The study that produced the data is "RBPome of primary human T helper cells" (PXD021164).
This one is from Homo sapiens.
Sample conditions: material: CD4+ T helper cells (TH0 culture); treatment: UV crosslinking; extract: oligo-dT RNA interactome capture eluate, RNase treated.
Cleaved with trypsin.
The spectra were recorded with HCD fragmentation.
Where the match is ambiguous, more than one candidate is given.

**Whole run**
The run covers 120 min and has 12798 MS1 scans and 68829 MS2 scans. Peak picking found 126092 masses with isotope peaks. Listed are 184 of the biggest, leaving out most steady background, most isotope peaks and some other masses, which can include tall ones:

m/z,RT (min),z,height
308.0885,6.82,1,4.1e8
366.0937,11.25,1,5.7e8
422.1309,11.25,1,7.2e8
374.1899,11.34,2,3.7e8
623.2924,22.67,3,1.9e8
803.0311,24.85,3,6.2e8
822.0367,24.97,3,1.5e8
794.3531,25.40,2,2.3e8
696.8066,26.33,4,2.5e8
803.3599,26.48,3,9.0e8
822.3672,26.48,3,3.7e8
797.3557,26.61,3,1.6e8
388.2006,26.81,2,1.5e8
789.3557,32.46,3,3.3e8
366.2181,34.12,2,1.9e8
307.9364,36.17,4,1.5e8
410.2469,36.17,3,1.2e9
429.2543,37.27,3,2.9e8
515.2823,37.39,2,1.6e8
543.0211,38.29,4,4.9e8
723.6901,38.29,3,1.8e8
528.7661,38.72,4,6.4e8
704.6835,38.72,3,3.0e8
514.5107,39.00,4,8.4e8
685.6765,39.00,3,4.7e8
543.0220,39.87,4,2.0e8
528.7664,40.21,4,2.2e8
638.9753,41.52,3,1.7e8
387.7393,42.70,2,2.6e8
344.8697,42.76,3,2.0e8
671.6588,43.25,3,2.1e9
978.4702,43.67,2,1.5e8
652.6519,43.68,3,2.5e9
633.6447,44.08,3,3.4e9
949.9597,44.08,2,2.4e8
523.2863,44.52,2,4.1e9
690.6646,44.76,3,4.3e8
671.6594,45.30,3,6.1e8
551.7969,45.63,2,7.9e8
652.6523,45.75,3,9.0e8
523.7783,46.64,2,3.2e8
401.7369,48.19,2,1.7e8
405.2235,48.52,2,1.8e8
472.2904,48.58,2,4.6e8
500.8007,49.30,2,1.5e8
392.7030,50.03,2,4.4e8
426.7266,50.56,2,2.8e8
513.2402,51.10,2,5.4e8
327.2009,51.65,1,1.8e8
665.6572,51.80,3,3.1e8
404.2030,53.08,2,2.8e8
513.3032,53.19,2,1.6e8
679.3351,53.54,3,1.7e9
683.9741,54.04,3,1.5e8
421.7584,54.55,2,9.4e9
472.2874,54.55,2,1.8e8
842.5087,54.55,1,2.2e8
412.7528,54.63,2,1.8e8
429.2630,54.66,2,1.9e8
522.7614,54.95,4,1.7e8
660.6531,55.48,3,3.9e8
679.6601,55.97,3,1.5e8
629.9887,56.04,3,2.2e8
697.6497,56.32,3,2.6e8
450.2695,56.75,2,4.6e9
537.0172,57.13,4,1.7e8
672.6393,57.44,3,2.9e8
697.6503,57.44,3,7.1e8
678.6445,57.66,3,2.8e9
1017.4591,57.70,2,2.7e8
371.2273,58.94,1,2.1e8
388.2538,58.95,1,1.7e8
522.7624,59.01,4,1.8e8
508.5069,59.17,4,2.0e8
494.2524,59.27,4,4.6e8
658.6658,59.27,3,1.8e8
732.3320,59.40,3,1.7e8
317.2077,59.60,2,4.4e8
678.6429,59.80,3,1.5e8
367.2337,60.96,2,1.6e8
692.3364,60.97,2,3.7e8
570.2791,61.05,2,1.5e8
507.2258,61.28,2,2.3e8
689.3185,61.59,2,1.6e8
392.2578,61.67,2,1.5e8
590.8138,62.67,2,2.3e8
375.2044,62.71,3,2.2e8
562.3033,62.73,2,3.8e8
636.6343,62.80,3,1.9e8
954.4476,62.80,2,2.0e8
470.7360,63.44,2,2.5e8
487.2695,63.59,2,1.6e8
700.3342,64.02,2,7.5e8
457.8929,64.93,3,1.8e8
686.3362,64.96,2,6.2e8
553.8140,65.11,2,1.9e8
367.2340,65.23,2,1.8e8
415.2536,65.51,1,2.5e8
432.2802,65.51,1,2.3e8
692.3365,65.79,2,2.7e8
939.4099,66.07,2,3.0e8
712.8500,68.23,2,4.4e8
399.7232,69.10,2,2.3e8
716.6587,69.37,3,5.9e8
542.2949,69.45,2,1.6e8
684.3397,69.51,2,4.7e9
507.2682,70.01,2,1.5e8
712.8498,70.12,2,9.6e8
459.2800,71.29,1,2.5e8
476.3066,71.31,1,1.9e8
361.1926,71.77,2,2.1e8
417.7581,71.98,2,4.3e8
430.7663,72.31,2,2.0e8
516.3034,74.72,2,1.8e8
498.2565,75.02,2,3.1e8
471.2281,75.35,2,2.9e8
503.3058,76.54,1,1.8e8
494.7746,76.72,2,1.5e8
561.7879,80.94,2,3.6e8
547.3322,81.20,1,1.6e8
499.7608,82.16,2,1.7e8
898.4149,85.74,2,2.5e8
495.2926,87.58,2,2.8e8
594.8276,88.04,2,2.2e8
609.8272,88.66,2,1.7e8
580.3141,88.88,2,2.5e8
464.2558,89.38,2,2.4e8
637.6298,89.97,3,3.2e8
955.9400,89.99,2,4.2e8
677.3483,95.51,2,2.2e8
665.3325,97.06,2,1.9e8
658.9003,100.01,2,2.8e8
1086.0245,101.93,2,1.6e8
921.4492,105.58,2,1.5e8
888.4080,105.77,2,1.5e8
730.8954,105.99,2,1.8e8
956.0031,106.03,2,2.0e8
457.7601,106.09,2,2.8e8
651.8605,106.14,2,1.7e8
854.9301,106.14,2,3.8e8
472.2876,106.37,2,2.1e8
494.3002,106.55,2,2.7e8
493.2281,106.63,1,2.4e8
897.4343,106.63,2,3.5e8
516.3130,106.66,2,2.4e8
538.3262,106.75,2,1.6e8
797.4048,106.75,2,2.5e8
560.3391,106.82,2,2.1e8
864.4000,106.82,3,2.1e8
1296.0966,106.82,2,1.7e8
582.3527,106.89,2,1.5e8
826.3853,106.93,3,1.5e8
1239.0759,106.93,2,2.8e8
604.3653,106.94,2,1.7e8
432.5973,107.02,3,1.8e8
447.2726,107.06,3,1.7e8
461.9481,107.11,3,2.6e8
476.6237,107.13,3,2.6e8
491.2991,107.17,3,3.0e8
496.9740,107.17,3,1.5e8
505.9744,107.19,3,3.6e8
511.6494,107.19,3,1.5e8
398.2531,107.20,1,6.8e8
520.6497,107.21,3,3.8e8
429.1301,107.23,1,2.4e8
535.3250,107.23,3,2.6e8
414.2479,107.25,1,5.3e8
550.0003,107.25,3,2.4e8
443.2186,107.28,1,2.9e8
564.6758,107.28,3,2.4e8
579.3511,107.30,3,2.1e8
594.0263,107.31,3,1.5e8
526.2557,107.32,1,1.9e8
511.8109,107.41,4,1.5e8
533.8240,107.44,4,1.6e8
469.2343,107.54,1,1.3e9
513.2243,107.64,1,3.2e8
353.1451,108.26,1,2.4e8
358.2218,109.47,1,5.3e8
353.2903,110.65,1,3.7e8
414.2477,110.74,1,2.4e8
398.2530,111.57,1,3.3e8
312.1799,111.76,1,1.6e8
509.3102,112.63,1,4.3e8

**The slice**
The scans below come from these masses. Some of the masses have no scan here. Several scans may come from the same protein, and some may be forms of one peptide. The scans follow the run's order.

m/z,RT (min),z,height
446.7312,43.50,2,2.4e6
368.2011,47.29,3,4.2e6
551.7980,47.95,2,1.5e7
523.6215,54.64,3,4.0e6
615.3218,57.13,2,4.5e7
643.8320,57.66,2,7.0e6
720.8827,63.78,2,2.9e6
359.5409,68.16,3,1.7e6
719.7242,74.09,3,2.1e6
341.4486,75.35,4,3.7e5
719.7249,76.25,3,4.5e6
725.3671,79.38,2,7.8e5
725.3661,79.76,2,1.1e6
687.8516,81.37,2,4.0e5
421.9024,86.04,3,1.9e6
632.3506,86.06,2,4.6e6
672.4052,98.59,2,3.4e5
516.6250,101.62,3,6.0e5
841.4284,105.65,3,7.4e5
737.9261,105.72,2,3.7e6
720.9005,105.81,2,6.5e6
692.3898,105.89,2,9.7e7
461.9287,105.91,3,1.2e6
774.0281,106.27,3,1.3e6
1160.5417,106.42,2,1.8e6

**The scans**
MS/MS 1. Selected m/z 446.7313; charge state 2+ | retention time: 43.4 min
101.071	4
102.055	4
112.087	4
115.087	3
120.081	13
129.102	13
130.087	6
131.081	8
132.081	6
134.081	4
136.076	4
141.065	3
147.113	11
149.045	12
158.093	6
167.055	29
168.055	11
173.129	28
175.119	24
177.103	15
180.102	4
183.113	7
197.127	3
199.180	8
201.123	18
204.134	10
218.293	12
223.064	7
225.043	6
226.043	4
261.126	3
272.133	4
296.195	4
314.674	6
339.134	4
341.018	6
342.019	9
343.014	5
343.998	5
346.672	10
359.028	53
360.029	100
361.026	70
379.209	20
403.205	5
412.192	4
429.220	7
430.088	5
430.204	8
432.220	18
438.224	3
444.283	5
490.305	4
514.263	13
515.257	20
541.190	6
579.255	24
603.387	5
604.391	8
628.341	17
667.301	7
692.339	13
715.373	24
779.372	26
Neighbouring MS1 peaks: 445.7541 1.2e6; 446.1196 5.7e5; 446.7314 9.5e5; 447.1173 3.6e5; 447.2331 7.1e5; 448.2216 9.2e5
Peak identities: 112.087 [imm. R-NH3] | 158.093 [y1-NH3] | 173.129 [a2] | 175.119 [y1] | 183.113 [b2-H2O] | 201.123 [b2] | 296.195 [b3-H2O] | 314.674 [y5-CH4SO++] | 346.672 [y5++] | 432.220 [y3] | 515.257 [y4-CH4SO] | 579.255 [y4] | 628.341 [y5-CH4SO] | 692.339 [y5] | 715.373 [y6-CH4SO] | 779.372 [y6]
Likeliest peptide: ISIM[+15.9949]AE[+57.0215]R
Probability correct: 75%
Other candidates: something unlisted (25%)

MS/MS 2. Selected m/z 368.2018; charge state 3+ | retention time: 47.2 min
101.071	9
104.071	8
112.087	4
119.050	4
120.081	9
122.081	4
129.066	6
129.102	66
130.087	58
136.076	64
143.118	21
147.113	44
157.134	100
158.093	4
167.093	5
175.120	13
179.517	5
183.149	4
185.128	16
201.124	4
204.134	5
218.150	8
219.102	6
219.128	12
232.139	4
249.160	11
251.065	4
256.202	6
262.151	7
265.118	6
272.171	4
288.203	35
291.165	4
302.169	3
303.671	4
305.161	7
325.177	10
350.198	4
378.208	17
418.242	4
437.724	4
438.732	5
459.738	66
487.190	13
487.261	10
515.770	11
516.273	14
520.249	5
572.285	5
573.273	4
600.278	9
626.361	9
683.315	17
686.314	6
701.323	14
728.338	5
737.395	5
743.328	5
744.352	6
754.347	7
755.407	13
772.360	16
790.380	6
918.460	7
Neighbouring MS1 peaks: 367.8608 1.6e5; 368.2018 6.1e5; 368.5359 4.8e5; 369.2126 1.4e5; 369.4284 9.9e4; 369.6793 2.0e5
Peak identities: 129.102 [y1-H2O] | 130.087 [y1-NH3] | 136.076 [imm. Y] | 147.113 [y1] | 157.134 [a2] | 185.128 [b2] | 201.124 [y2-NH3] | 218.150 [y2] | 302.169 [y3-NH3] | 378.208 [y6++] | 459.738 [y7++] | 487.190 [YEH[+57.0215] internal] | 600.278 [LYEH[+57.0215] internal] | 626.361 [y5] | 737.395 [y6-H2O] | 755.407 [y6] | 918.460 [y7]
Likeliest peptide: ALYEH[+57.0215]LTAK
Probability correct: 70%
Other candidates: something unlisted (30%)

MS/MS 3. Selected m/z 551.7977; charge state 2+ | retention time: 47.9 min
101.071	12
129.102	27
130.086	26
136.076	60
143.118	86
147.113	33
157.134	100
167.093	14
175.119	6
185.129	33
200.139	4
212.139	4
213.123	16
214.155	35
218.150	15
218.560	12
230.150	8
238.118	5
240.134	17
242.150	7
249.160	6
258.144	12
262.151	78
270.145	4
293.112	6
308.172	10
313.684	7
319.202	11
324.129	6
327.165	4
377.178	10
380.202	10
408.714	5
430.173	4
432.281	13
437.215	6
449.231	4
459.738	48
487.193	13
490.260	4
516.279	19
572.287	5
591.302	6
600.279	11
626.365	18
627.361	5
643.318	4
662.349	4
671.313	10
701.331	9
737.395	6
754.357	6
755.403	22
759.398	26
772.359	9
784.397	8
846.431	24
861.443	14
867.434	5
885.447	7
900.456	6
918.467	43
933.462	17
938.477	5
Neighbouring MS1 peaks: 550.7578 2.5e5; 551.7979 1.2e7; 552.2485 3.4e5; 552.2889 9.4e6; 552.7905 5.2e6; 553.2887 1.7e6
Peak identities: 129.102 [y1-H2O] | 130.086 [y1-NH3] | 136.076 [imm. Y] | 147.113 [y1] | 157.134 [a2] | 185.129 [b2] | 200.139 [y2-H2O] | 218.150 [y2] | 293.112 [YE internal] | 308.172 [H[+57.0215]L internal] | 313.684 [y5++] | 324.129 [EH[+57.0215] internal] | 432.281 [y4] | 437.215 [EH[+57.0215]L internal] | 459.738 [y7++] | 487.193 [YEH[+57.0215] internal] | 516.279 [y8++] | 600.279 [LYEH[+57.0215] internal] | 626.365 [y5] | 643.318 [a5] | 671.313 [b5] | 737.395 [y6-H2O] | 755.403 [y6] | 784.397 [b6] | 867.434 [b7-H2O] | 885.447 [b7] | 900.456 [y7-H2O] | 918.467 [y7] | 938.477 [b8-H2O]
Likeliest peptide: ALYEH[+57.0215]LTAK
Probability correct: 75%
Other candidates: something unlisted (25%)

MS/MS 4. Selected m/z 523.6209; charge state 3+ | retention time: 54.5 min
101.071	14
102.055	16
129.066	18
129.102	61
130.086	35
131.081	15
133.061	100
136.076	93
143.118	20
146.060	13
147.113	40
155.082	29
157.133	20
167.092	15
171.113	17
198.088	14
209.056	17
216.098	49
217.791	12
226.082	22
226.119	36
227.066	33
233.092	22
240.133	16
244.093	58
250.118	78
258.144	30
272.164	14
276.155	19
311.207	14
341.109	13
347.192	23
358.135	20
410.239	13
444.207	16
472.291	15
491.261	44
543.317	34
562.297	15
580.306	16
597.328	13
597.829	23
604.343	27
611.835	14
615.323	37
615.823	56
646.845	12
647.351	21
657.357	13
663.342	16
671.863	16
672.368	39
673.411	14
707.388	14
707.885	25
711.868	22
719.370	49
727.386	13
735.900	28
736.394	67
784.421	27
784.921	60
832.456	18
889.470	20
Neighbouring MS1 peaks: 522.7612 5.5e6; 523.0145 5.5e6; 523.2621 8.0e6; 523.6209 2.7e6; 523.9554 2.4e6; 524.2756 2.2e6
Peak identities: 101.071 [imm. Q] | 102.055 [imm. E] | 129.102 [y1-H2O] | 130.086 [y1-NH3] | 147.113 [y1] | 258.144 [y2-H2O] | 272.164 [y5++] | 276.155 [y2] | 543.317 [y5] | 562.297 [b9++] | 597.829 [b10++] | 647.351 [b11++] | 672.368 [y6] | 711.868 [b12++] | 784.421 [b6]
Likeliest peptide: KVIEE[+57.0215]QLEPAVEK
Probability correct: 35%
Other candidates: KVIE[+57.0215]EQLEPAVEK (30%); something unlisted (35%)

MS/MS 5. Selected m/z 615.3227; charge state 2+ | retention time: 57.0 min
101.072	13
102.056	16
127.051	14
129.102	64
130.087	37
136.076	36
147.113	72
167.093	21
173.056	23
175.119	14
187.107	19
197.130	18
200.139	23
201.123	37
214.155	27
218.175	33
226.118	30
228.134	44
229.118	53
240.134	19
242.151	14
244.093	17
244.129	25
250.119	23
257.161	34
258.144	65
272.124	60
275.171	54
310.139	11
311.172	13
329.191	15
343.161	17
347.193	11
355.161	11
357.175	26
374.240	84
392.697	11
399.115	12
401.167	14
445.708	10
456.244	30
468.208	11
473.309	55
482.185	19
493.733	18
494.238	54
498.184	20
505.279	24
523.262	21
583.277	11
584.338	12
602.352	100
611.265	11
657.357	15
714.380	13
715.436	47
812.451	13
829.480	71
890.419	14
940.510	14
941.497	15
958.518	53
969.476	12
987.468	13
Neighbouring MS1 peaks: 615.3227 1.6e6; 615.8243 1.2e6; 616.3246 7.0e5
Peak identities: 101.072 [imm. Q] | 102.056 [imm. E] | 129.102 [y1-H2O] | 130.087 [y1-NH3] | 147.113 [y1] | 173.056 [b2] | 200.139 [NI-CO internal] | 201.123 [VE-CO internal] | 228.134 [NI internal] | 229.118 [VE internal] | 244.093 [EN internal] | 244.129 [a3] | 257.161 [y2-H2O] | 258.144 [y2-NH3] | 272.124 [b3] | 275.171 [y2] | 343.161 [VEN internal] | 357.175 [ENI internal] | 374.240 [y3] | 401.167 [b4] | 456.244 [VENI internal] | 473.309 [y4] | 498.184 [b5-NH3] | 584.338 [y5-H2O] | 602.352 [y5] | 611.265 [b6-NH3] | 715.436 [y6] | 812.451 [y7-NH3] | 829.480 [y7] | 940.510 [y8-H2O] | 941.497 [y8-NH3] | 958.518 [y8]
Likeliest peptide: GDVENIEVVQK
Probability correct: 99%

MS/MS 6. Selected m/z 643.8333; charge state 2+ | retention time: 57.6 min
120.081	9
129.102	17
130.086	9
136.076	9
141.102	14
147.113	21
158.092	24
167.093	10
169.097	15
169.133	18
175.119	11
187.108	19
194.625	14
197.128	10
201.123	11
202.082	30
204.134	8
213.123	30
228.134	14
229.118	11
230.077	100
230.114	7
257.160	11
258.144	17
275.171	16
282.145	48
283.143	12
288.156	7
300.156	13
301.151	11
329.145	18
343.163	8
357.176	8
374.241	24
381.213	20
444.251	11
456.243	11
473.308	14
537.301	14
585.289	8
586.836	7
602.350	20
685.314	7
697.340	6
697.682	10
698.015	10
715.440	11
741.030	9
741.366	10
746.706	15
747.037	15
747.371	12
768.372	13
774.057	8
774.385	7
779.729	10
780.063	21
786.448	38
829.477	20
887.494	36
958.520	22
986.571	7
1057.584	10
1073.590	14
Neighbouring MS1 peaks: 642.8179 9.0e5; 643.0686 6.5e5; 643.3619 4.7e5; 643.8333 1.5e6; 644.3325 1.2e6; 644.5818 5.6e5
Compared with scan 5, the neutral mass is about 57.02 Da heavier. Recurring here: that scan's y1, y2, y3, y4, y5, y6, y7 and y8. Shifted by that mass: that scan's b2 to 230.077, b3 to 329.145.
Peak identities: 129.102 [y1-H2O] | 130.086 [y1-NH3] | 147.113 [y1] | 202.082 [a2] | 230.077 [b2] | 257.160 [y2-H2O] | 258.144 [y2-NH3] | 275.171 [y2] | 301.151 [a3] | 329.145 [b3] | 343.163 [VEN internal] | 357.176 [ENI internal] | 374.241 [y3] | 456.243 [VENI internal] | 473.308 [y4] | 602.350 [y5] | 685.314 [b6] | 715.440 [y6] | 829.477 [y7] | 958.520 [y8] | 1057.584 [y9]
Likeliest peptide: [+57.0215]-GDVENIEVVQK
Probability correct: 50%
Other candidates: GD[+57.0215]VENIEVVQK (20%); something unlisted (30%)

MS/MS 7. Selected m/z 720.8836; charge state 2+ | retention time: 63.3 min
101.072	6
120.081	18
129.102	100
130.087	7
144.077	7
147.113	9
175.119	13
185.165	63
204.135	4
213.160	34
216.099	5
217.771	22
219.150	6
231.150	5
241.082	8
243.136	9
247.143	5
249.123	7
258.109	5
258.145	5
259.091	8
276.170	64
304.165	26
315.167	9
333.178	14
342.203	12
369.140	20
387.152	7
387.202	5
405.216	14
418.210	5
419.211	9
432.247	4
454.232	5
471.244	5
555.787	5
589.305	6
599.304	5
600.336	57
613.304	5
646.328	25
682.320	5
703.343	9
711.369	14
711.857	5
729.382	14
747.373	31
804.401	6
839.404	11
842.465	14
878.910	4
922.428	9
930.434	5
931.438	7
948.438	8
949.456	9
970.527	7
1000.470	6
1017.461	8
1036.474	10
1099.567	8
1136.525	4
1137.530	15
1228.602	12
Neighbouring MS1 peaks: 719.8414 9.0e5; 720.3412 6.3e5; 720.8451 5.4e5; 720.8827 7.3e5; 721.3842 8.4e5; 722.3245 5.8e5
Peak identities: 101.072 [imm. Q] | 129.102 [y1-H2O] | 130.087 [y1-NH3] | 147.113 [y1] | 185.165 [a2] | 213.160 [b2] | 315.167 [y2-H2O] | 333.178 [y2] | 342.203 [b3] | 369.140 [EEQ-H2O internal] | 387.152 [EEQ internal] | 432.247 [y3] | 454.232 [PAVE[+57.0215] internal] | 471.244 [b4] | 599.304 [b5] | 600.336 [y5] | 711.369 [y6-H2O] | 729.382 [y6] | 842.465 [y7] | 970.527 [y8] | 1099.567 [y9] | 1228.602 [y10]
Likeliest peptide: VIEEQLEPAVE[+57.0215]K
Probability correct: 75%
Other candidates: something unlisted (25%)

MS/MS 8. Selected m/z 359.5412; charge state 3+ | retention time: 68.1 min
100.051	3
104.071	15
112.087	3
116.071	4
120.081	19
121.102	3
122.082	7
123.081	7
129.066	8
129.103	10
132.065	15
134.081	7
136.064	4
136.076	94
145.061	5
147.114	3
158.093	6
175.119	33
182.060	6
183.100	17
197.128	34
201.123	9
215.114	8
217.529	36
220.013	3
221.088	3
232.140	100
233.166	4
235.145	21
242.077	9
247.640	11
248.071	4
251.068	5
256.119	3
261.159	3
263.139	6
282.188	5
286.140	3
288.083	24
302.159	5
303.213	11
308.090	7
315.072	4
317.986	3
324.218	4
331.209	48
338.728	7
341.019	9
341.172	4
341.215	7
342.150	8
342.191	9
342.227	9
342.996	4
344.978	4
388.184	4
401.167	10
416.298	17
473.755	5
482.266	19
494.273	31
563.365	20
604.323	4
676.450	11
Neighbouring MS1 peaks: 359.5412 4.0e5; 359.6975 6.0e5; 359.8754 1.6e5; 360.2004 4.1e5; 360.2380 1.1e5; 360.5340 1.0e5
Peak identities: 112.087 [imm. R-NH3] | 120.081 [imm. F] | 158.093 [y1-NH3] | 175.119 [y1] | 282.188 [y4++] | 286.140 [b2] | 303.213 [y2] | 338.728 [y5++] | 401.167 [b3] | 416.298 [y3] | 473.755 [y7-NH3++] | 482.266 [y7++] | 563.365 [y4] | 676.450 [y5]
Likeliest peptide: LD[+57.0215]DLFLKR
Probability correct: 60%
Other candidates: LDD[+57.0215]LFLKR (10%); something unlisted (30%)

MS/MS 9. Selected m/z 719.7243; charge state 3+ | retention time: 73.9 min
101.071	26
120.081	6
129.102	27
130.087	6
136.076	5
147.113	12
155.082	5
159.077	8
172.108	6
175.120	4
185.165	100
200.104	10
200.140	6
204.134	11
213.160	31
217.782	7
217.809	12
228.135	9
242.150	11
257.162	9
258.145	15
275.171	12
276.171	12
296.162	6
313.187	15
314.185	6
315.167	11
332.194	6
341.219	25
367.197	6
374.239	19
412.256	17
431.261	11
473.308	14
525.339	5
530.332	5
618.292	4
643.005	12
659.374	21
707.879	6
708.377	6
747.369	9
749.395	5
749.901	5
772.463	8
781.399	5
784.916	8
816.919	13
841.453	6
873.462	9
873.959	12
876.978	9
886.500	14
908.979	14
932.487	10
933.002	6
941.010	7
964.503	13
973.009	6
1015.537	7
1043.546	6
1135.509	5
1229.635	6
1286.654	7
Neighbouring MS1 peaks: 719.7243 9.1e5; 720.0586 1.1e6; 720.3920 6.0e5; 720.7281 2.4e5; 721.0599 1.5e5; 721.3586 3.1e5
Against scan 5, this peptide measures about 927.52 Da heavier. Recurring here: scan 5's y1, y2, y3 and y4.
Peak identities: 101.071 [imm. Q] | 129.102 [y1-H2O] | 130.087 [y1-NH3] | 147.113 [y1] | 172.108 [QA-CO internal] | 185.165 [a2] | 200.104 [QA internal] | 200.140 [NI-CO internal] | 213.160 [b2] | 228.135 [NI internal] | 242.150 [IQ internal] | 257.162 [y2-H2O] | 258.145 [y2-NH3] | 275.171 [y2] | 313.187 [IQA internal] | 341.219 [b3] | 374.239 [y3] | 412.256 [b4] | 473.308 [y4] | 525.339 [b5] | 659.374 [y5] | 707.879 [y12++] | 708.377 [y12++ isotope] | 749.395 [y13-CH4SO++] | 749.901 [b14++] | 772.463 [y6] | 781.399 [y13++] | 784.916 [y14-CH4SO++] | 816.919 [y14++] | 873.462 [y15++] | 873.959 [y15++ isotope] | 876.978 [y16-CH4SO++] | 886.500 [y7] | 908.979 [y16++] | 933.002 [b17-H2O++] | 941.010 [y17-CH4SO++] | 964.503 [y17-NH3++] | 973.009 [y17++] | 1015.537 [y8] | 1043.546 [b10] | 1229.635 [y10] | 1286.654 [y11]
Likeliest peptide: VIQALAM[+15.9949]KGDVENIE[+57.0215]VVQK
Probability correct: 75%
Other candidates: something unlisted (25%)

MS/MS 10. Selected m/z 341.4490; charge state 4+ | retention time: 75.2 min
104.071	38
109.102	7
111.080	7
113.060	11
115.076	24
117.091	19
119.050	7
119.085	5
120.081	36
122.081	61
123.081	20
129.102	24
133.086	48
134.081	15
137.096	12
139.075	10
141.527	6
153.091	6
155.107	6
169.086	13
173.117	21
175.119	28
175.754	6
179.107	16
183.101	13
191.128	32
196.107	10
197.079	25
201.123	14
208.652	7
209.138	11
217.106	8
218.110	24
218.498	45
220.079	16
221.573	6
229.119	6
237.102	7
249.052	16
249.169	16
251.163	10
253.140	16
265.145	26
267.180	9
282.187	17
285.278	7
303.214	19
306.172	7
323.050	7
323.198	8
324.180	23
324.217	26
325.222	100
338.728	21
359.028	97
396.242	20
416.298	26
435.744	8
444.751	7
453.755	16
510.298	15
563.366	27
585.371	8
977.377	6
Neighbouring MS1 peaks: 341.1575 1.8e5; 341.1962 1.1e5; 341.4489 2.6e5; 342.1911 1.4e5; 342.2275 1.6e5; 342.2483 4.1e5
Peak identities: 120.081 [imm. F] | 175.119 [y1] | 208.652 [y3++] | 282.187 [y4++] | 303.214 [y2] | 338.728 [y5++] | 396.242 [y6++] | 416.298 [y3] | 444.751 [y7-H2O++] | 453.755 [y7++] | 510.298 [y8++] | 563.366 [y4]
Likeliest peptide: NTKLDDLFLKR
Probability correct: 99%

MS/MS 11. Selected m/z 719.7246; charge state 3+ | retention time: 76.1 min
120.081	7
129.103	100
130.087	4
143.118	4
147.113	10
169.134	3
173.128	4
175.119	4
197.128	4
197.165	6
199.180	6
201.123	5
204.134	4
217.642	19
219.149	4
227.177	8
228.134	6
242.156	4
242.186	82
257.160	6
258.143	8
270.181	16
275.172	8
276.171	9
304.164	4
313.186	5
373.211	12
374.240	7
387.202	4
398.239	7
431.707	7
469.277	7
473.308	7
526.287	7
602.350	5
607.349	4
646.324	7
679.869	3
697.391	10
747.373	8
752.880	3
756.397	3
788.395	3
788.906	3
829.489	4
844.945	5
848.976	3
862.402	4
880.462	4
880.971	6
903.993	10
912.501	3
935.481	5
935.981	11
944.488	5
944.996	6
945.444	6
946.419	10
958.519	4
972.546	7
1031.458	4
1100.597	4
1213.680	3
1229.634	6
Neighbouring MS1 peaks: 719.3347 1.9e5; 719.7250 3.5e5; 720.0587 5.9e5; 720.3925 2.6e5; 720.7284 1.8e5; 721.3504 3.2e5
Against scan 5, the neutral mass is about 927.52 Da heavier. Shared peaks include scan 5's y1, y2, y3, y4, y5 and y8.
Peak identities: 129.103 [a1] | 130.087 [y1-NH3] | 147.113 [y1] | 228.134 [NI internal] | 242.186 [a2] | 257.160 [y2-H2O] | 258.143 [y2-NH3] | 270.181 [b2] | 275.172 [y2] | 313.186 [IQA internal] | 374.240 [y3] | 398.239 [b3] | 469.277 [b4] | 473.308 [y4] | 602.350 [y5] | 752.880 [y13++] | 844.945 [y15++] | 880.462 [y16++] | 880.971 [y16++ isotope] | 912.501 [y17-CH4SO++] | 935.481 [y17-H2O++] | 935.981 [y17-NH3++] | 944.488 [y17++] | 944.996 [y17++ isotope] | 958.519 [y8] | 1229.634 [y11]
Likeliest peptide: [+57.0215]-VIQALAM[+15.9949]KGDVENIEVVQK
Probability correct: 70%
Other candidates: something unlisted (30%)

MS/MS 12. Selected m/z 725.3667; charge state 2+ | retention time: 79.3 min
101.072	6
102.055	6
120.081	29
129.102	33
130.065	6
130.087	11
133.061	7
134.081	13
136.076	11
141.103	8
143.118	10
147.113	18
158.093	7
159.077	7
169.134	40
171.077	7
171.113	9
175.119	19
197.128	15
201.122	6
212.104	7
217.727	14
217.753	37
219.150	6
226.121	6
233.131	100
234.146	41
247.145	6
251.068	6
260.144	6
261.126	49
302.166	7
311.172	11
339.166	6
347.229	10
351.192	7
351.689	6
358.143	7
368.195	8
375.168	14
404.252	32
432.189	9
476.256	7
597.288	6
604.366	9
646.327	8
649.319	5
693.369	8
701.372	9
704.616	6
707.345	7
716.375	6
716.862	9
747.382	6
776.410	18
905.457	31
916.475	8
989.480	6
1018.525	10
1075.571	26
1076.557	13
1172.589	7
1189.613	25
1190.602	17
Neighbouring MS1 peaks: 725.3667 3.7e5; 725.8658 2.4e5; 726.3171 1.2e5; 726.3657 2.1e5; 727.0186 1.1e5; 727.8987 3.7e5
Peak identities: 102.055 [imm. E] | 129.102 [y1-H2O] | 130.087 [y1-NH3] | 143.118 [GL-CO internal] | 147.113 [y1] | 171.113 [GL internal] | 197.128 [b2-CH4SO] | 201.122 [SI internal] | 233.131 [a2] | 234.146 [y2] | 261.126 [b2] | 311.172 [b3-CH4SO] | 347.229 [y3] | 358.143 [b3-NH3] | 368.195 [b4-CH4SO] | 375.168 [b3] | 404.252 [y4] | 432.189 [b4] | 604.366 [y6] | 693.369 [prec-CH4SO++] | 716.375 [prec-H2O++] | 716.862 [prec-NH3++] | 776.410 [y7] | 905.457 [y8] | 1018.525 [y9] | 1075.571 [y10] | 1172.589 [y11-NH3] | 1189.613 [y11]
Likeliest peptide: M[+15.9949]LNGLED[+57.0215]SIGLSK
Probability correct: 70%
Other candidates: something unlisted (30%)

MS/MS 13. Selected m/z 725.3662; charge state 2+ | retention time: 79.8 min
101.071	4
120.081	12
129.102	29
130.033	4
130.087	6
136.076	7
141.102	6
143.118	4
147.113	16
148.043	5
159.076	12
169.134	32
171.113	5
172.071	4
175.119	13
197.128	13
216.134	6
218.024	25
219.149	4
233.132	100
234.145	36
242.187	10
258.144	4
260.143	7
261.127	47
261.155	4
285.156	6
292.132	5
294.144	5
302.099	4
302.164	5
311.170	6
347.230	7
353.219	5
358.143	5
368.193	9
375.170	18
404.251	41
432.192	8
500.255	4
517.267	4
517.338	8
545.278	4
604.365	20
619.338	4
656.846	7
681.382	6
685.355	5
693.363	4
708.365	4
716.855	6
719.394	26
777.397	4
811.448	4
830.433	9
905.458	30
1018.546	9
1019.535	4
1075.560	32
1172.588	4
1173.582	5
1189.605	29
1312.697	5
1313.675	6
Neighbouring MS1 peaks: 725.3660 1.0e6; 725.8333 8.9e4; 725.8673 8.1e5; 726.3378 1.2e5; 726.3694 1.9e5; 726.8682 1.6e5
Peak identities: 129.102 [y1-H2O] | 130.087 [y1-NH3] | 143.118 [GL-CO internal] | 147.113 [y1] | 171.113 [GL internal] | 172.071 [NG internal] | 197.128 [b2-CH4SO] | 216.134 [y2-H2O] | 233.132 [a2] | 234.145 [y2] | 258.144 [SIG internal] | 261.127 [b2] | 285.156 [LNG internal] | 302.099 [E[+57.0215]D internal] | 311.170 [b3-CH4SO] | 347.230 [y3] | 358.143 [b3-NH3] | 368.193 [b4-CH4SO] | 375.170 [b3] | 404.251 [y4] | 432.192 [b4] | 517.338 [y5] | 545.278 [b5] | 604.365 [y6] | 693.363 [prec-CH4SO++] | 716.855 [prec-NH3++] | 719.394 [y7] | 905.458 [y8] | 1018.546 [y9] | 1075.560 [y10] | 1172.588 [y11-NH3] | 1173.582 [y11-NH3 isotope] | 1189.605 [y11]
Likeliest peptide: M[+15.9949]LNGLE[+57.0215]DSIGLSK
Probability correct: 90%

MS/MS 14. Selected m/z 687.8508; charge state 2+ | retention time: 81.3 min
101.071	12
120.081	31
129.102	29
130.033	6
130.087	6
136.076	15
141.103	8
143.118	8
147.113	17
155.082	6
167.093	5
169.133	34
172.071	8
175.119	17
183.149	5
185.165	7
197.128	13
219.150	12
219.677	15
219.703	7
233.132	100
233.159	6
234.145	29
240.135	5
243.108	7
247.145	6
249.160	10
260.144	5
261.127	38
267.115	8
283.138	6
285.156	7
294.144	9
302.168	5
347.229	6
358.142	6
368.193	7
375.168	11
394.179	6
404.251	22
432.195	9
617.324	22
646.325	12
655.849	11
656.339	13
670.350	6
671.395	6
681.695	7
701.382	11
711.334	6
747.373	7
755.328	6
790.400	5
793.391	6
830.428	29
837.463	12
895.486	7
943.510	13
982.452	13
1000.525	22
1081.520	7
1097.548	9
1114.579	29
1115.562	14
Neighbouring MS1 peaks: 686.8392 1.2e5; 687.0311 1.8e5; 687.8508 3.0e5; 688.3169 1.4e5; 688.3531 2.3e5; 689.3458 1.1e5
Compared with scan 13, the neutral mass is about 75.03 Da lighter. Recurring here: scan 13's b2, b3, b4, y1, y2, y3 and y4. Moved by the same mass: that scan's y8 to 830.428, y9 to 943.510, y10 to 1000.525, y11 to 1114.579.
Peak identities: 129.102 [y1-H2O] | 130.087 [y1-NH3] | 147.113 [y1] | 172.071 [NG internal] | 197.128 [b2-CH4SO] | 233.132 [a2] | 234.145 [y2] | 261.127 [b2] | 285.156 [LNG internal] | 347.229 [y3] | 358.142 [b3-NH3] | 368.193 [b4-CH4SO] | 375.168 [b3] | 404.251 [y4] | 432.195 [b4] | 655.849 [prec-CH4SO++] | 701.382 [y7] | 830.428 [y8] | 943.510 [y9] | 1000.525 [y10] | 1097.548 [y11-NH3] | 1114.579 [y11]
Likeliest peptide: M[+15.9949]LNGLED[-18.0106]SIGLSK
Probability correct: 65%
Other candidates: M[+15.9949]LNGLEDS[-18.0106]IGLSK (20%); something unlisted (15%)

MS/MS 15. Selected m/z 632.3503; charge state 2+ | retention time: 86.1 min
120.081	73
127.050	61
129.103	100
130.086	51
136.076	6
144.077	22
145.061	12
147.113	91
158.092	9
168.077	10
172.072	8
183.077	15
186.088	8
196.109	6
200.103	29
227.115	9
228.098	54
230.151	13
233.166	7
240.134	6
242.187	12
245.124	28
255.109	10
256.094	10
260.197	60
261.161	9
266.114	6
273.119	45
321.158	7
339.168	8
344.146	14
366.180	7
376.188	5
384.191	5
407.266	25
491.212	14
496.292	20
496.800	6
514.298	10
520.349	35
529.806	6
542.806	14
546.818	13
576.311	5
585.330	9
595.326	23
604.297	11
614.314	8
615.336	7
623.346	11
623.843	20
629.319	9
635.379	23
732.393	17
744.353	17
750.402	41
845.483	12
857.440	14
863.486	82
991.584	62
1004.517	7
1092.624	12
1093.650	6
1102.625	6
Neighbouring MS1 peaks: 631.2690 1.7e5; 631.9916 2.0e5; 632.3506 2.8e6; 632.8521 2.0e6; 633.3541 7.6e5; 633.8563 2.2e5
Peak identities: 120.081 [imm. F] | 129.103 [y1-H2O] | 130.086 [y1-NH3] | 144.077 [a1] | 147.113 [y1] | 172.072 [b1] | 230.151 [TK internal] | 233.166 [LF-CO internal] | 242.187 [y2-H2O] | 245.124 [a2] | 255.109 [b2-H2O] | 256.094 [b2-NH3] | 260.197 [y2] | 261.161 [LF internal] | 273.119 [b2] | 344.146 [LDD internal] | 376.188 [DLF internal] | 384.191 [b3-NH3] | 407.266 [y3] | 491.212 [DDLF internal] | 496.292 [y8++] | 514.298 [b4] | 520.349 [y4] | 546.818 [y9++] | 623.346 [prec-H2O++] | 623.843 [prec-NH3++] | 629.319 [b5] | 635.379 [y5] | 732.393 [y6-H2O] | 744.353 [b6] | 750.402 [y6] | 845.483 [y7-H2O] | 857.440 [b7] | 863.486 [y7] | 991.584 [y8] | 1092.624 [y9]
Likeliest peptide: [+57.0215]-NTKLDDLFLK
Probability correct: 90%

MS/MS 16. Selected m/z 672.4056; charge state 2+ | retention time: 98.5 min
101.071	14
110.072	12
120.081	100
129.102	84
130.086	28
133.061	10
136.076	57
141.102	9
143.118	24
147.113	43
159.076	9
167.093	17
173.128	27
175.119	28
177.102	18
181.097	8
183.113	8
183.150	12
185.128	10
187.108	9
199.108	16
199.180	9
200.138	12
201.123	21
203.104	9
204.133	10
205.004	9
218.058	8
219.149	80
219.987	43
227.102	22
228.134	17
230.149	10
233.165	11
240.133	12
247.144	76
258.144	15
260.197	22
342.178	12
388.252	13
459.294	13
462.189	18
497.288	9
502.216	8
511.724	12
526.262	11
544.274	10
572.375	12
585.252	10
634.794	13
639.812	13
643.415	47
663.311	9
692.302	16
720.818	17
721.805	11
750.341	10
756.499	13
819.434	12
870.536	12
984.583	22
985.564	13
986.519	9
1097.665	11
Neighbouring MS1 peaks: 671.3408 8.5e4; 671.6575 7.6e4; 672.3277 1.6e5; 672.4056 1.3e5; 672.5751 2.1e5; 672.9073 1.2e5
Peak identities: 101.071 [imm. Q] | 120.081 [imm. F] | 129.102 [y1-H2O] | 130.086 [y1-NH3] | 147.113 [y1] | 219.149 [a2] | 247.144 [b2] | 260.197 [y2] | 342.178 [INN internal] | 388.252 [y3] | 459.294 [y4] | 572.375 [y5] | 643.415 [y6] | 756.499 [y7] | 870.536 [y8] | 984.583 [y9] | 1097.665 [y10]
Likeliest peptide: VFINNIALAQIK
Probability correct: 99%

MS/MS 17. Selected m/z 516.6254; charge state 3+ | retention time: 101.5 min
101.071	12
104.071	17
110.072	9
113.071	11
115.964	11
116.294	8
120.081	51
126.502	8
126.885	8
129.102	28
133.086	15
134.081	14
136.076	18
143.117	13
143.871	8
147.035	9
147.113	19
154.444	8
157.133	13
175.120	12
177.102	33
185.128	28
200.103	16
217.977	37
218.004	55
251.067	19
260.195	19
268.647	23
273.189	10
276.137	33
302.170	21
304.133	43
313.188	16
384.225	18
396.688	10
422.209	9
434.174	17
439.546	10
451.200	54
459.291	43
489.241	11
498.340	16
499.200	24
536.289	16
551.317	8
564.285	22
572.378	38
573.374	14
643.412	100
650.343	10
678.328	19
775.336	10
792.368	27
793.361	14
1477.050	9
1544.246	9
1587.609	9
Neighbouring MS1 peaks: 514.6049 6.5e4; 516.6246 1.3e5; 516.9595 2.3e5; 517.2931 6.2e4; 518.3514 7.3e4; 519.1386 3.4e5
Compared with scan 16, the neutral mass is about 204.06 Da heavier. Shared peaks include scan 16's y1, y2, y4, y5 and y6. Moved by the same mass: that scan's b2 to 451.200 (b3 here).
Peak identities: 101.071 [imm. Q] | 120.081 [imm. F] | 129.102 [y1-H2O] | 147.113 [y1] | 157.133 [IA-CO internal] | 185.128 [IA internal] | 200.103 [AQ internal] | 260.195 [y2] | 276.137 [a2] | 304.133 [b2] | 313.188 [LAQ internal] | 384.225 [ALAQ internal] | 451.200 [b3] | 459.291 [y4] | 536.289 [a4] | 564.285 [b4] | 572.378 [y5] | 643.412 [y6] | 678.328 [b5] | 775.336 [b6-NH3] | 792.368 [b6]
Likeliest peptide: [+57.0215]-M[+15.9949]VFINNIALAQIK
Probability correct: 70%
Other candidates: something unlisted (30%)

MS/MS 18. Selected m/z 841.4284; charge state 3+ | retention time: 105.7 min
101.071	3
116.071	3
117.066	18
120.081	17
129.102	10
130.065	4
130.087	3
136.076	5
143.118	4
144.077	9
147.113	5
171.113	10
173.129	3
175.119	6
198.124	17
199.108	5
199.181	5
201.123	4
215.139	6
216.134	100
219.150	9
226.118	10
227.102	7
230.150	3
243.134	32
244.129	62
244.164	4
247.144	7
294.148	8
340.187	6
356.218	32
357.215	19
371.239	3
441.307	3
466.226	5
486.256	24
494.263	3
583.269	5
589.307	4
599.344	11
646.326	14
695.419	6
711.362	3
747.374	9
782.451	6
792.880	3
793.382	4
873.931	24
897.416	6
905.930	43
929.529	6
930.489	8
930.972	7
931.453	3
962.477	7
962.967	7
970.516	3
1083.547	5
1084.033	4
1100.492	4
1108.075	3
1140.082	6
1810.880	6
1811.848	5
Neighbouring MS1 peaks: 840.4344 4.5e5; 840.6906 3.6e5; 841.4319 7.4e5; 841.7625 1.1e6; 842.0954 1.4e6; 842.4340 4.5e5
Peak identities: 117.066 [a1] | 129.102 [y1-H2O] | 130.087 [y1-NH3] | 136.076 [imm. Y] | 147.113 [y1] | 173.129 [SL-CO internal] | 199.108 [PE-CO internal] | 201.123 [SL internal] | 215.139 [LE-CO internal] | 216.134 [a2] | 226.118 [b2-H2O] | 227.102 [PE internal] | 230.150 [y2-CH4SO] | 243.134 [LE internal] | 244.129 [b2] | 294.148 [y2] | 340.187 [IPE internal] | 356.218 [LEL internal] | 357.215 [b3] | 486.256 [b4] | 494.263 [y4] | 583.269 [PELNE internal] | 599.344 [b5] | 792.880 [y13++] | 793.382 [y13++ isotope] | 873.931 [y15-CH4SO++] | 897.416 [y15-NH3++] | 905.930 [y15++] | 962.477 [y16++] | 1083.547 [y18++] | 1100.492 [y9] | 1108.075 [y19-CH4SO++] | 1140.082 [y19++] | 1810.880 [y15]
Likeliest peptide: [+57.0215]-SVLELIPELNEKEEAYNSLM[+15.9949]K
Probability correct: 70%
Other candidates: something unlisted (30%)

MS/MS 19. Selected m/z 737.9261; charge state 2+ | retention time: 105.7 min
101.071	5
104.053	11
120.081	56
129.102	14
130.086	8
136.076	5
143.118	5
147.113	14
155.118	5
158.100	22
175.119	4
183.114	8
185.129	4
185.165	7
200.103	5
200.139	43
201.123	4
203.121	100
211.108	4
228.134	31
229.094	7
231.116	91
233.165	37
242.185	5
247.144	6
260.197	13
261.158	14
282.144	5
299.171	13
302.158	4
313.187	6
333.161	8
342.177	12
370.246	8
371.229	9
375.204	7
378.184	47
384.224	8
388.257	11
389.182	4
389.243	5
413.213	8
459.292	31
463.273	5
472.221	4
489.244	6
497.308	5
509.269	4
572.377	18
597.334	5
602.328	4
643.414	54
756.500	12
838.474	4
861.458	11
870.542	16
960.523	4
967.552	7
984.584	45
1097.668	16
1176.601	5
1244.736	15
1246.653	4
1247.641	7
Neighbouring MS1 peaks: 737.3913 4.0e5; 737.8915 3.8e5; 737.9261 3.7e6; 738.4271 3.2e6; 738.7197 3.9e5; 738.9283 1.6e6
Relative to scan 16, this peptide measures about 131.04 Da heavier. Shared peaks include scan 16's y3, y4, y5, y6, y7, y8, y9 and y10. Moved by the same mass: scan 16's b2 to 378.184 (b3 here).
Peak identities: 101.071 [imm. Q] | 104.053 [imm. M] | 120.081 [imm. F] | 129.102 [y1-H2O] | 130.086 [y1-NH3] | 147.113 [y1] | 185.129 [IA internal] | 200.103 [AQ internal] | 203.121 [a2] | 229.094 [NN internal] | 231.116 [b2] | 233.165 [FI-CO internal] | 242.185 [y2-H2O] | 247.144 [VF internal] | 260.197 [y2] | 261.158 [FI internal] | 313.187 [LAQ internal] | 342.177 [INN internal] | 370.246 [y3-H2O] | 371.229 [y3-NH3] | 375.204 [FIN internal] | 378.184 [b3] | 384.224 [ALAQ internal] | 388.257 [y3] | 459.292 [y4] | 489.244 [FINN internal] | 572.377 [y5] | 643.414 [y6] | 756.500 [y7] | 870.542 [y8] | 967.552 [y9-NH3] | 984.584 [y9] | 1097.668 [y10] | 1244.736 [y11]
Likeliest peptide: MVFINNIALAQIK
Probability correct: 99%
Probable second peptide in the scan: NLANTVTEEILEK/2 at m/z 737.39, with 228.134 [b2] | 299.171 [b3] | 413.213 [b4] | 861.458 [y7] | 960.523 [y8] | 1246.653 [y11]

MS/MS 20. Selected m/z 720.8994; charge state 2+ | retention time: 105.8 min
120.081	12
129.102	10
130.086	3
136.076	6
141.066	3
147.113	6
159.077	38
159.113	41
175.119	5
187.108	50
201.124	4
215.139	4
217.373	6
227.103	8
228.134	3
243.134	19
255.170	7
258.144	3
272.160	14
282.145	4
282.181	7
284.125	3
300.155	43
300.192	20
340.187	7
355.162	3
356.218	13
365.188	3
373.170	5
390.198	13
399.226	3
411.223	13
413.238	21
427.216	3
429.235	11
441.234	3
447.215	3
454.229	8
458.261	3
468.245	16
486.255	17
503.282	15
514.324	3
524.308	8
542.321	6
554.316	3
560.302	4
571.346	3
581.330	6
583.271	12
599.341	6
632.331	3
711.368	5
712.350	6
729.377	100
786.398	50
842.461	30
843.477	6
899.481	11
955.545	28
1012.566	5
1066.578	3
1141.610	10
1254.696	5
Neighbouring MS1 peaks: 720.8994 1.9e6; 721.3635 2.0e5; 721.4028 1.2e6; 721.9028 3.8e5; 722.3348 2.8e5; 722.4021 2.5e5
Peak identities: 129.102 [y1-H2O] | 130.086 [y1-NH3] | 147.113 [y1] | 159.113 [a2] | 187.108 [b2] | 215.139 [EL-CO internal] | 227.103 [PE internal] | 228.134 [LN internal] | 243.134 [EL internal] | 258.144 [y2-H2O] | 272.160 [LE[+57.0215]-CO internal] | 282.145 [LE[+57.0215]-H2O internal] | 282.181 [b3-H2O] | 300.155 [LE[+57.0215] internal] | 300.192 [b3] | 340.187 [IPE internal] | 365.188 [y6++] | 373.170 [y3-NH3] | 390.198 [y3] | 399.226 [VLE[+57.0215] internal] | 413.238 [LE[+57.0215]L internal] | 454.229 [PELN internal] | 458.261 [a4] | 468.245 [b4-H2O] | 486.255 [b4] | 503.282 [y4] | 571.346 [a5] | 581.330 [b5-H2O] | 583.271 [PELNE internal] | 599.341 [b5] | 632.331 [y5] | 711.368 [y6-H2O] | 712.350 [y6-NH3] | 729.377 [y6] | 842.461 [y7] | 955.545 [y8] | 1141.610 [y9] | 1254.696 [y10]
Likeliest peptide: SVLE[+57.0215]LIPELNEK
Probability correct: 75%
Other candidates: something unlisted (25%)

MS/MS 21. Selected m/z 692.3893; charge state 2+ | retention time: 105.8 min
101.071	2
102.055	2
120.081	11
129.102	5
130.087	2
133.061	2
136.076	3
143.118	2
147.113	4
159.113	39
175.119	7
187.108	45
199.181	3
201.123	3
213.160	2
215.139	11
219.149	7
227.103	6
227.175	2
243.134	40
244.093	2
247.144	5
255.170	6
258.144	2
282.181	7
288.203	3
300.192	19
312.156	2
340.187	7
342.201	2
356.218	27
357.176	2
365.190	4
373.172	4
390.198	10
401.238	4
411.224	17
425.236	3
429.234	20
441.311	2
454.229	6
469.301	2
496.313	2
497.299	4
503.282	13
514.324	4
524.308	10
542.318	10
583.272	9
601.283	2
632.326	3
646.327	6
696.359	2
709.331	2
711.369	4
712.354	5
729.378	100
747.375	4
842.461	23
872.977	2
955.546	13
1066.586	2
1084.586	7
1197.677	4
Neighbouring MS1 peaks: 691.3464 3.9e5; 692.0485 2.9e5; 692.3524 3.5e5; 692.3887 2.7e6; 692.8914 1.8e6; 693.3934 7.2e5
Peak identities: 102.055 [imm. E] | 129.102 [y1-H2O] | 130.087 [y1-NH3] | 147.113 [y1] | 159.113 [a2] | 187.108 [b2] | 199.181 [LI-CO internal] | 213.160 [VL internal] | 215.139 [LE-CO internal] | 227.103 [PE internal] | 227.175 [LI internal] | 243.134 [LE internal] | 244.093 [NE internal] | 258.144 [y2-H2O] | 282.181 [b3-H2O] | 300.192 [b3] | 340.187 [IPE internal] | 342.201 [VLE internal] | 356.218 [LEL internal] | 357.176 [ELN internal] | 365.190 [y6++] | 373.172 [y3-NH3] | 390.198 [y3] | 401.238 [a4] | 411.224 [b4-H2O] | 429.234 [b4] | 454.229 [PELN internal] | 469.301 [LELI internal] | 503.282 [y4] | 514.324 [a5] | 524.308 [b5-H2O] | 542.318 [b5] | 583.272 [PELNE internal] | 632.326 [y5] | 711.369 [y6-H2O] | 712.354 [y6-NH3] | 729.378 [y6] | 842.461 [y7] | 955.546 [y8] | 1066.586 [y9-H2O] | 1084.586 [y9] | 1197.677 [y10]
Likeliest peptide: SVLELIPELNEK
Probability correct: 99%

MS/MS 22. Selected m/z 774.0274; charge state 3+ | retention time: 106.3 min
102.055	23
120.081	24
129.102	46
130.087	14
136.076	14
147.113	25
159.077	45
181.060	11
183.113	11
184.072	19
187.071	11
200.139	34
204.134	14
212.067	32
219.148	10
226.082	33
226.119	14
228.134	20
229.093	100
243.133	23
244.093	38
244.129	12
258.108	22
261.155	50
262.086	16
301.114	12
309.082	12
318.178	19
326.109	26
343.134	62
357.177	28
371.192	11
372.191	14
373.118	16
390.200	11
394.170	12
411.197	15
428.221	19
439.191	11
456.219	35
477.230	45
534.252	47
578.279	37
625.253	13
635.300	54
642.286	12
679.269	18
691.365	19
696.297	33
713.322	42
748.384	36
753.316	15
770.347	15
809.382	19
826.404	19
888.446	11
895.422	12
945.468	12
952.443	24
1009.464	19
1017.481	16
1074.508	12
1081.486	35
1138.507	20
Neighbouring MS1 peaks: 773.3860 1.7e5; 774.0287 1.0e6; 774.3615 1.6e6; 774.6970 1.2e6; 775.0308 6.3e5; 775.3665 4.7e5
Peak identities: none
Likeliest peptide: not identified

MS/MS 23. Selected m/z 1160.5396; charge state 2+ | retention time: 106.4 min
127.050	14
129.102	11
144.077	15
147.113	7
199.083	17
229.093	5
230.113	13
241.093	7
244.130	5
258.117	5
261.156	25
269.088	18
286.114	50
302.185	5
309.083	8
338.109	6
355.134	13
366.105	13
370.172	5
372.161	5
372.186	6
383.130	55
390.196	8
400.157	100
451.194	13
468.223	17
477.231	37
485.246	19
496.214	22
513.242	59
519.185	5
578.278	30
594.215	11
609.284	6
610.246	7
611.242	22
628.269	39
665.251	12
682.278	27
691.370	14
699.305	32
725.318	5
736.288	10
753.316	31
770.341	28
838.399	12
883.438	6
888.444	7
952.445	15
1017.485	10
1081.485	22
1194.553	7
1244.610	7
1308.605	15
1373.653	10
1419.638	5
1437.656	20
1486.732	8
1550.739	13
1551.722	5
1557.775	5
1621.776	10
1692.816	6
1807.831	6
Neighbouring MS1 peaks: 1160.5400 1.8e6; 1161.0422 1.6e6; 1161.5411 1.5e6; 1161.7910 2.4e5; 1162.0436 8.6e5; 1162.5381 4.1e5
Peak identities: 129.102 [y1-H2O] | 144.077 [a1] | 147.113 [y1] | 229.093 [NN internal] | 244.130 [y2-NH3] | 258.117 [a2] | 261.156 [y2] | 269.088 [b2-NH3] | 286.114 [b2] | 372.161 [a3] | 372.186 [y3-H2O] | 383.130 [b3-NH3] | 390.196 [y3] | 400.157 [b3] | 477.231 [y4] | 485.246 [a4] | 496.214 [b4-NH3] | 513.242 [b4] | 578.278 [y5] | 611.242 [b5-NH3] | 628.269 [b5] | 682.278 [b6-NH3] | 699.305 [b6] | 753.316 [b7-NH3] | 770.341 [b7] | 838.399 [y7] | 888.444 [y8-CH4SO] | 952.445 [y8] | 1017.485 [y9-CH4SO] | 1081.485 [y9] | 1244.610 [y11-CH4SO] | 1308.605 [y11] | 1373.653 [y12-CH4SO] | 1419.638 [y12-H2O] | 1437.656 [y12] | 1486.732 [y13-CH4SO] | 1550.739 [y13] | 1557.775 [y14-CH4SO] | 1621.776 [y14] | 1692.816 [y15] | 1807.831 [y16]
Likeliest peptide: [+57.0215]-NNNIDAAIENIENM[+15.9949]LTSENK
Probability correct: 25%
Other candidates: something unlisted (75%)

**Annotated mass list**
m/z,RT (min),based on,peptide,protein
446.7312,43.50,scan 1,ISIM[+15.9949]AE[+57.0215]R (uncertain),"LRPPRC, if the peptide is right"
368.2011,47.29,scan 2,ALYEH[+57.0215]LTAK (uncertain),"LRPPRC, if the peptide is right"
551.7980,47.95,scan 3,ALYEH[+57.0215]LTAK (uncertain),"LRPPRC, if the peptide is right"
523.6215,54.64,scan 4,KVIEE[+57.0215]QLEPAVEK (only a guess),"LRPPRC, if the peptide is right"
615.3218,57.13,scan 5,GDVENIEVVQK,LRPPRC
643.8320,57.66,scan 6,[+57.0215]-GDVENIEVVQK (uncertain),"LRPPRC, if the peptide is right"
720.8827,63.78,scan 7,VIEEQLEPAVE[+57.0215]K (uncertain),"LRPPRC, if the peptide is right"
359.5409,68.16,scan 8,LD[+57.0215]DLFLKR (uncertain),"LRPPRC, if the peptide is right"
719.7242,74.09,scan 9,VIQALAM[+15.9949]KGDVENIE[+57.0215]VVQK (uncertain),"LRPPRC, if the peptide is right"
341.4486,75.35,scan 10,NTKLDDLFLKR,LRPPRC
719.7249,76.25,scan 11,[+57.0215]-VIQALAM[+15.9949]KGDVENIEVVQK (uncertain),"LRPPRC, if the peptide is right"
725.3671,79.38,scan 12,M[+15.9949]LNGLED[+57.0215]SIGLSK (uncertain),"LRPPRC, if the peptide is right"
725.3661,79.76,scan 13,M[+15.9949]LNGLE[+57.0215]DSIGLSK,LRPPRC
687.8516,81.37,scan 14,M[+15.9949]LNGLED[-18.0106]SIGLSK (site uncertain),LRPPRC
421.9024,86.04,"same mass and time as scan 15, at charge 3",[+57.0215]-NTKLDDLFLK,LRPPRC
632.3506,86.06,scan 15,[+57.0215]-NTKLDDLFLK,LRPPRC
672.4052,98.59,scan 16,VFINNIALAQIK,LRPPRC
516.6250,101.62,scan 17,[+57.0215]-M[+15.9949]VFINNIALAQIK (uncertain),"LRPPRC, if the peptide is right"
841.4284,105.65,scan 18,[+57.0215]-SVLELIPELNEKEEAYNSLM[+15.9949]K (uncertain),"LRPPRC, if the peptide is right"
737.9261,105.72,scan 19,MVFINNIALAQIK,LRPPRC
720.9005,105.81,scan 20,SVLE[+57.0215]LIPELNEK (uncertain),"LRPPRC, if the peptide is right"
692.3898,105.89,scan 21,SVLELIPELNEK,LRPPRC
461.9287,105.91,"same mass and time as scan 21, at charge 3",SVLELIPELNEK,LRPPRC
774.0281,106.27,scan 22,unknown,-
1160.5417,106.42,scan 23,[+57.0215]-NNNIDAAIENIENM[+15.9949]LTSENK (only a guess),"LRPPRC, if the peptide is right"

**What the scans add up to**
- Scans 5, 10, 13, 14, 15, 16, 19 and 21: 7 peptides of Leucine-rich PPR motif-containing protein, mitochondrial (LRPPRC, P42704). These scans cover residues 1153-1189, 1306-1317 and 1348-1358 of its 1394 residues. Scans 1, 2, 3, 4, 6, 7, 8, 9, 11, 12, 17, 18, 20 and 23 may belong here too.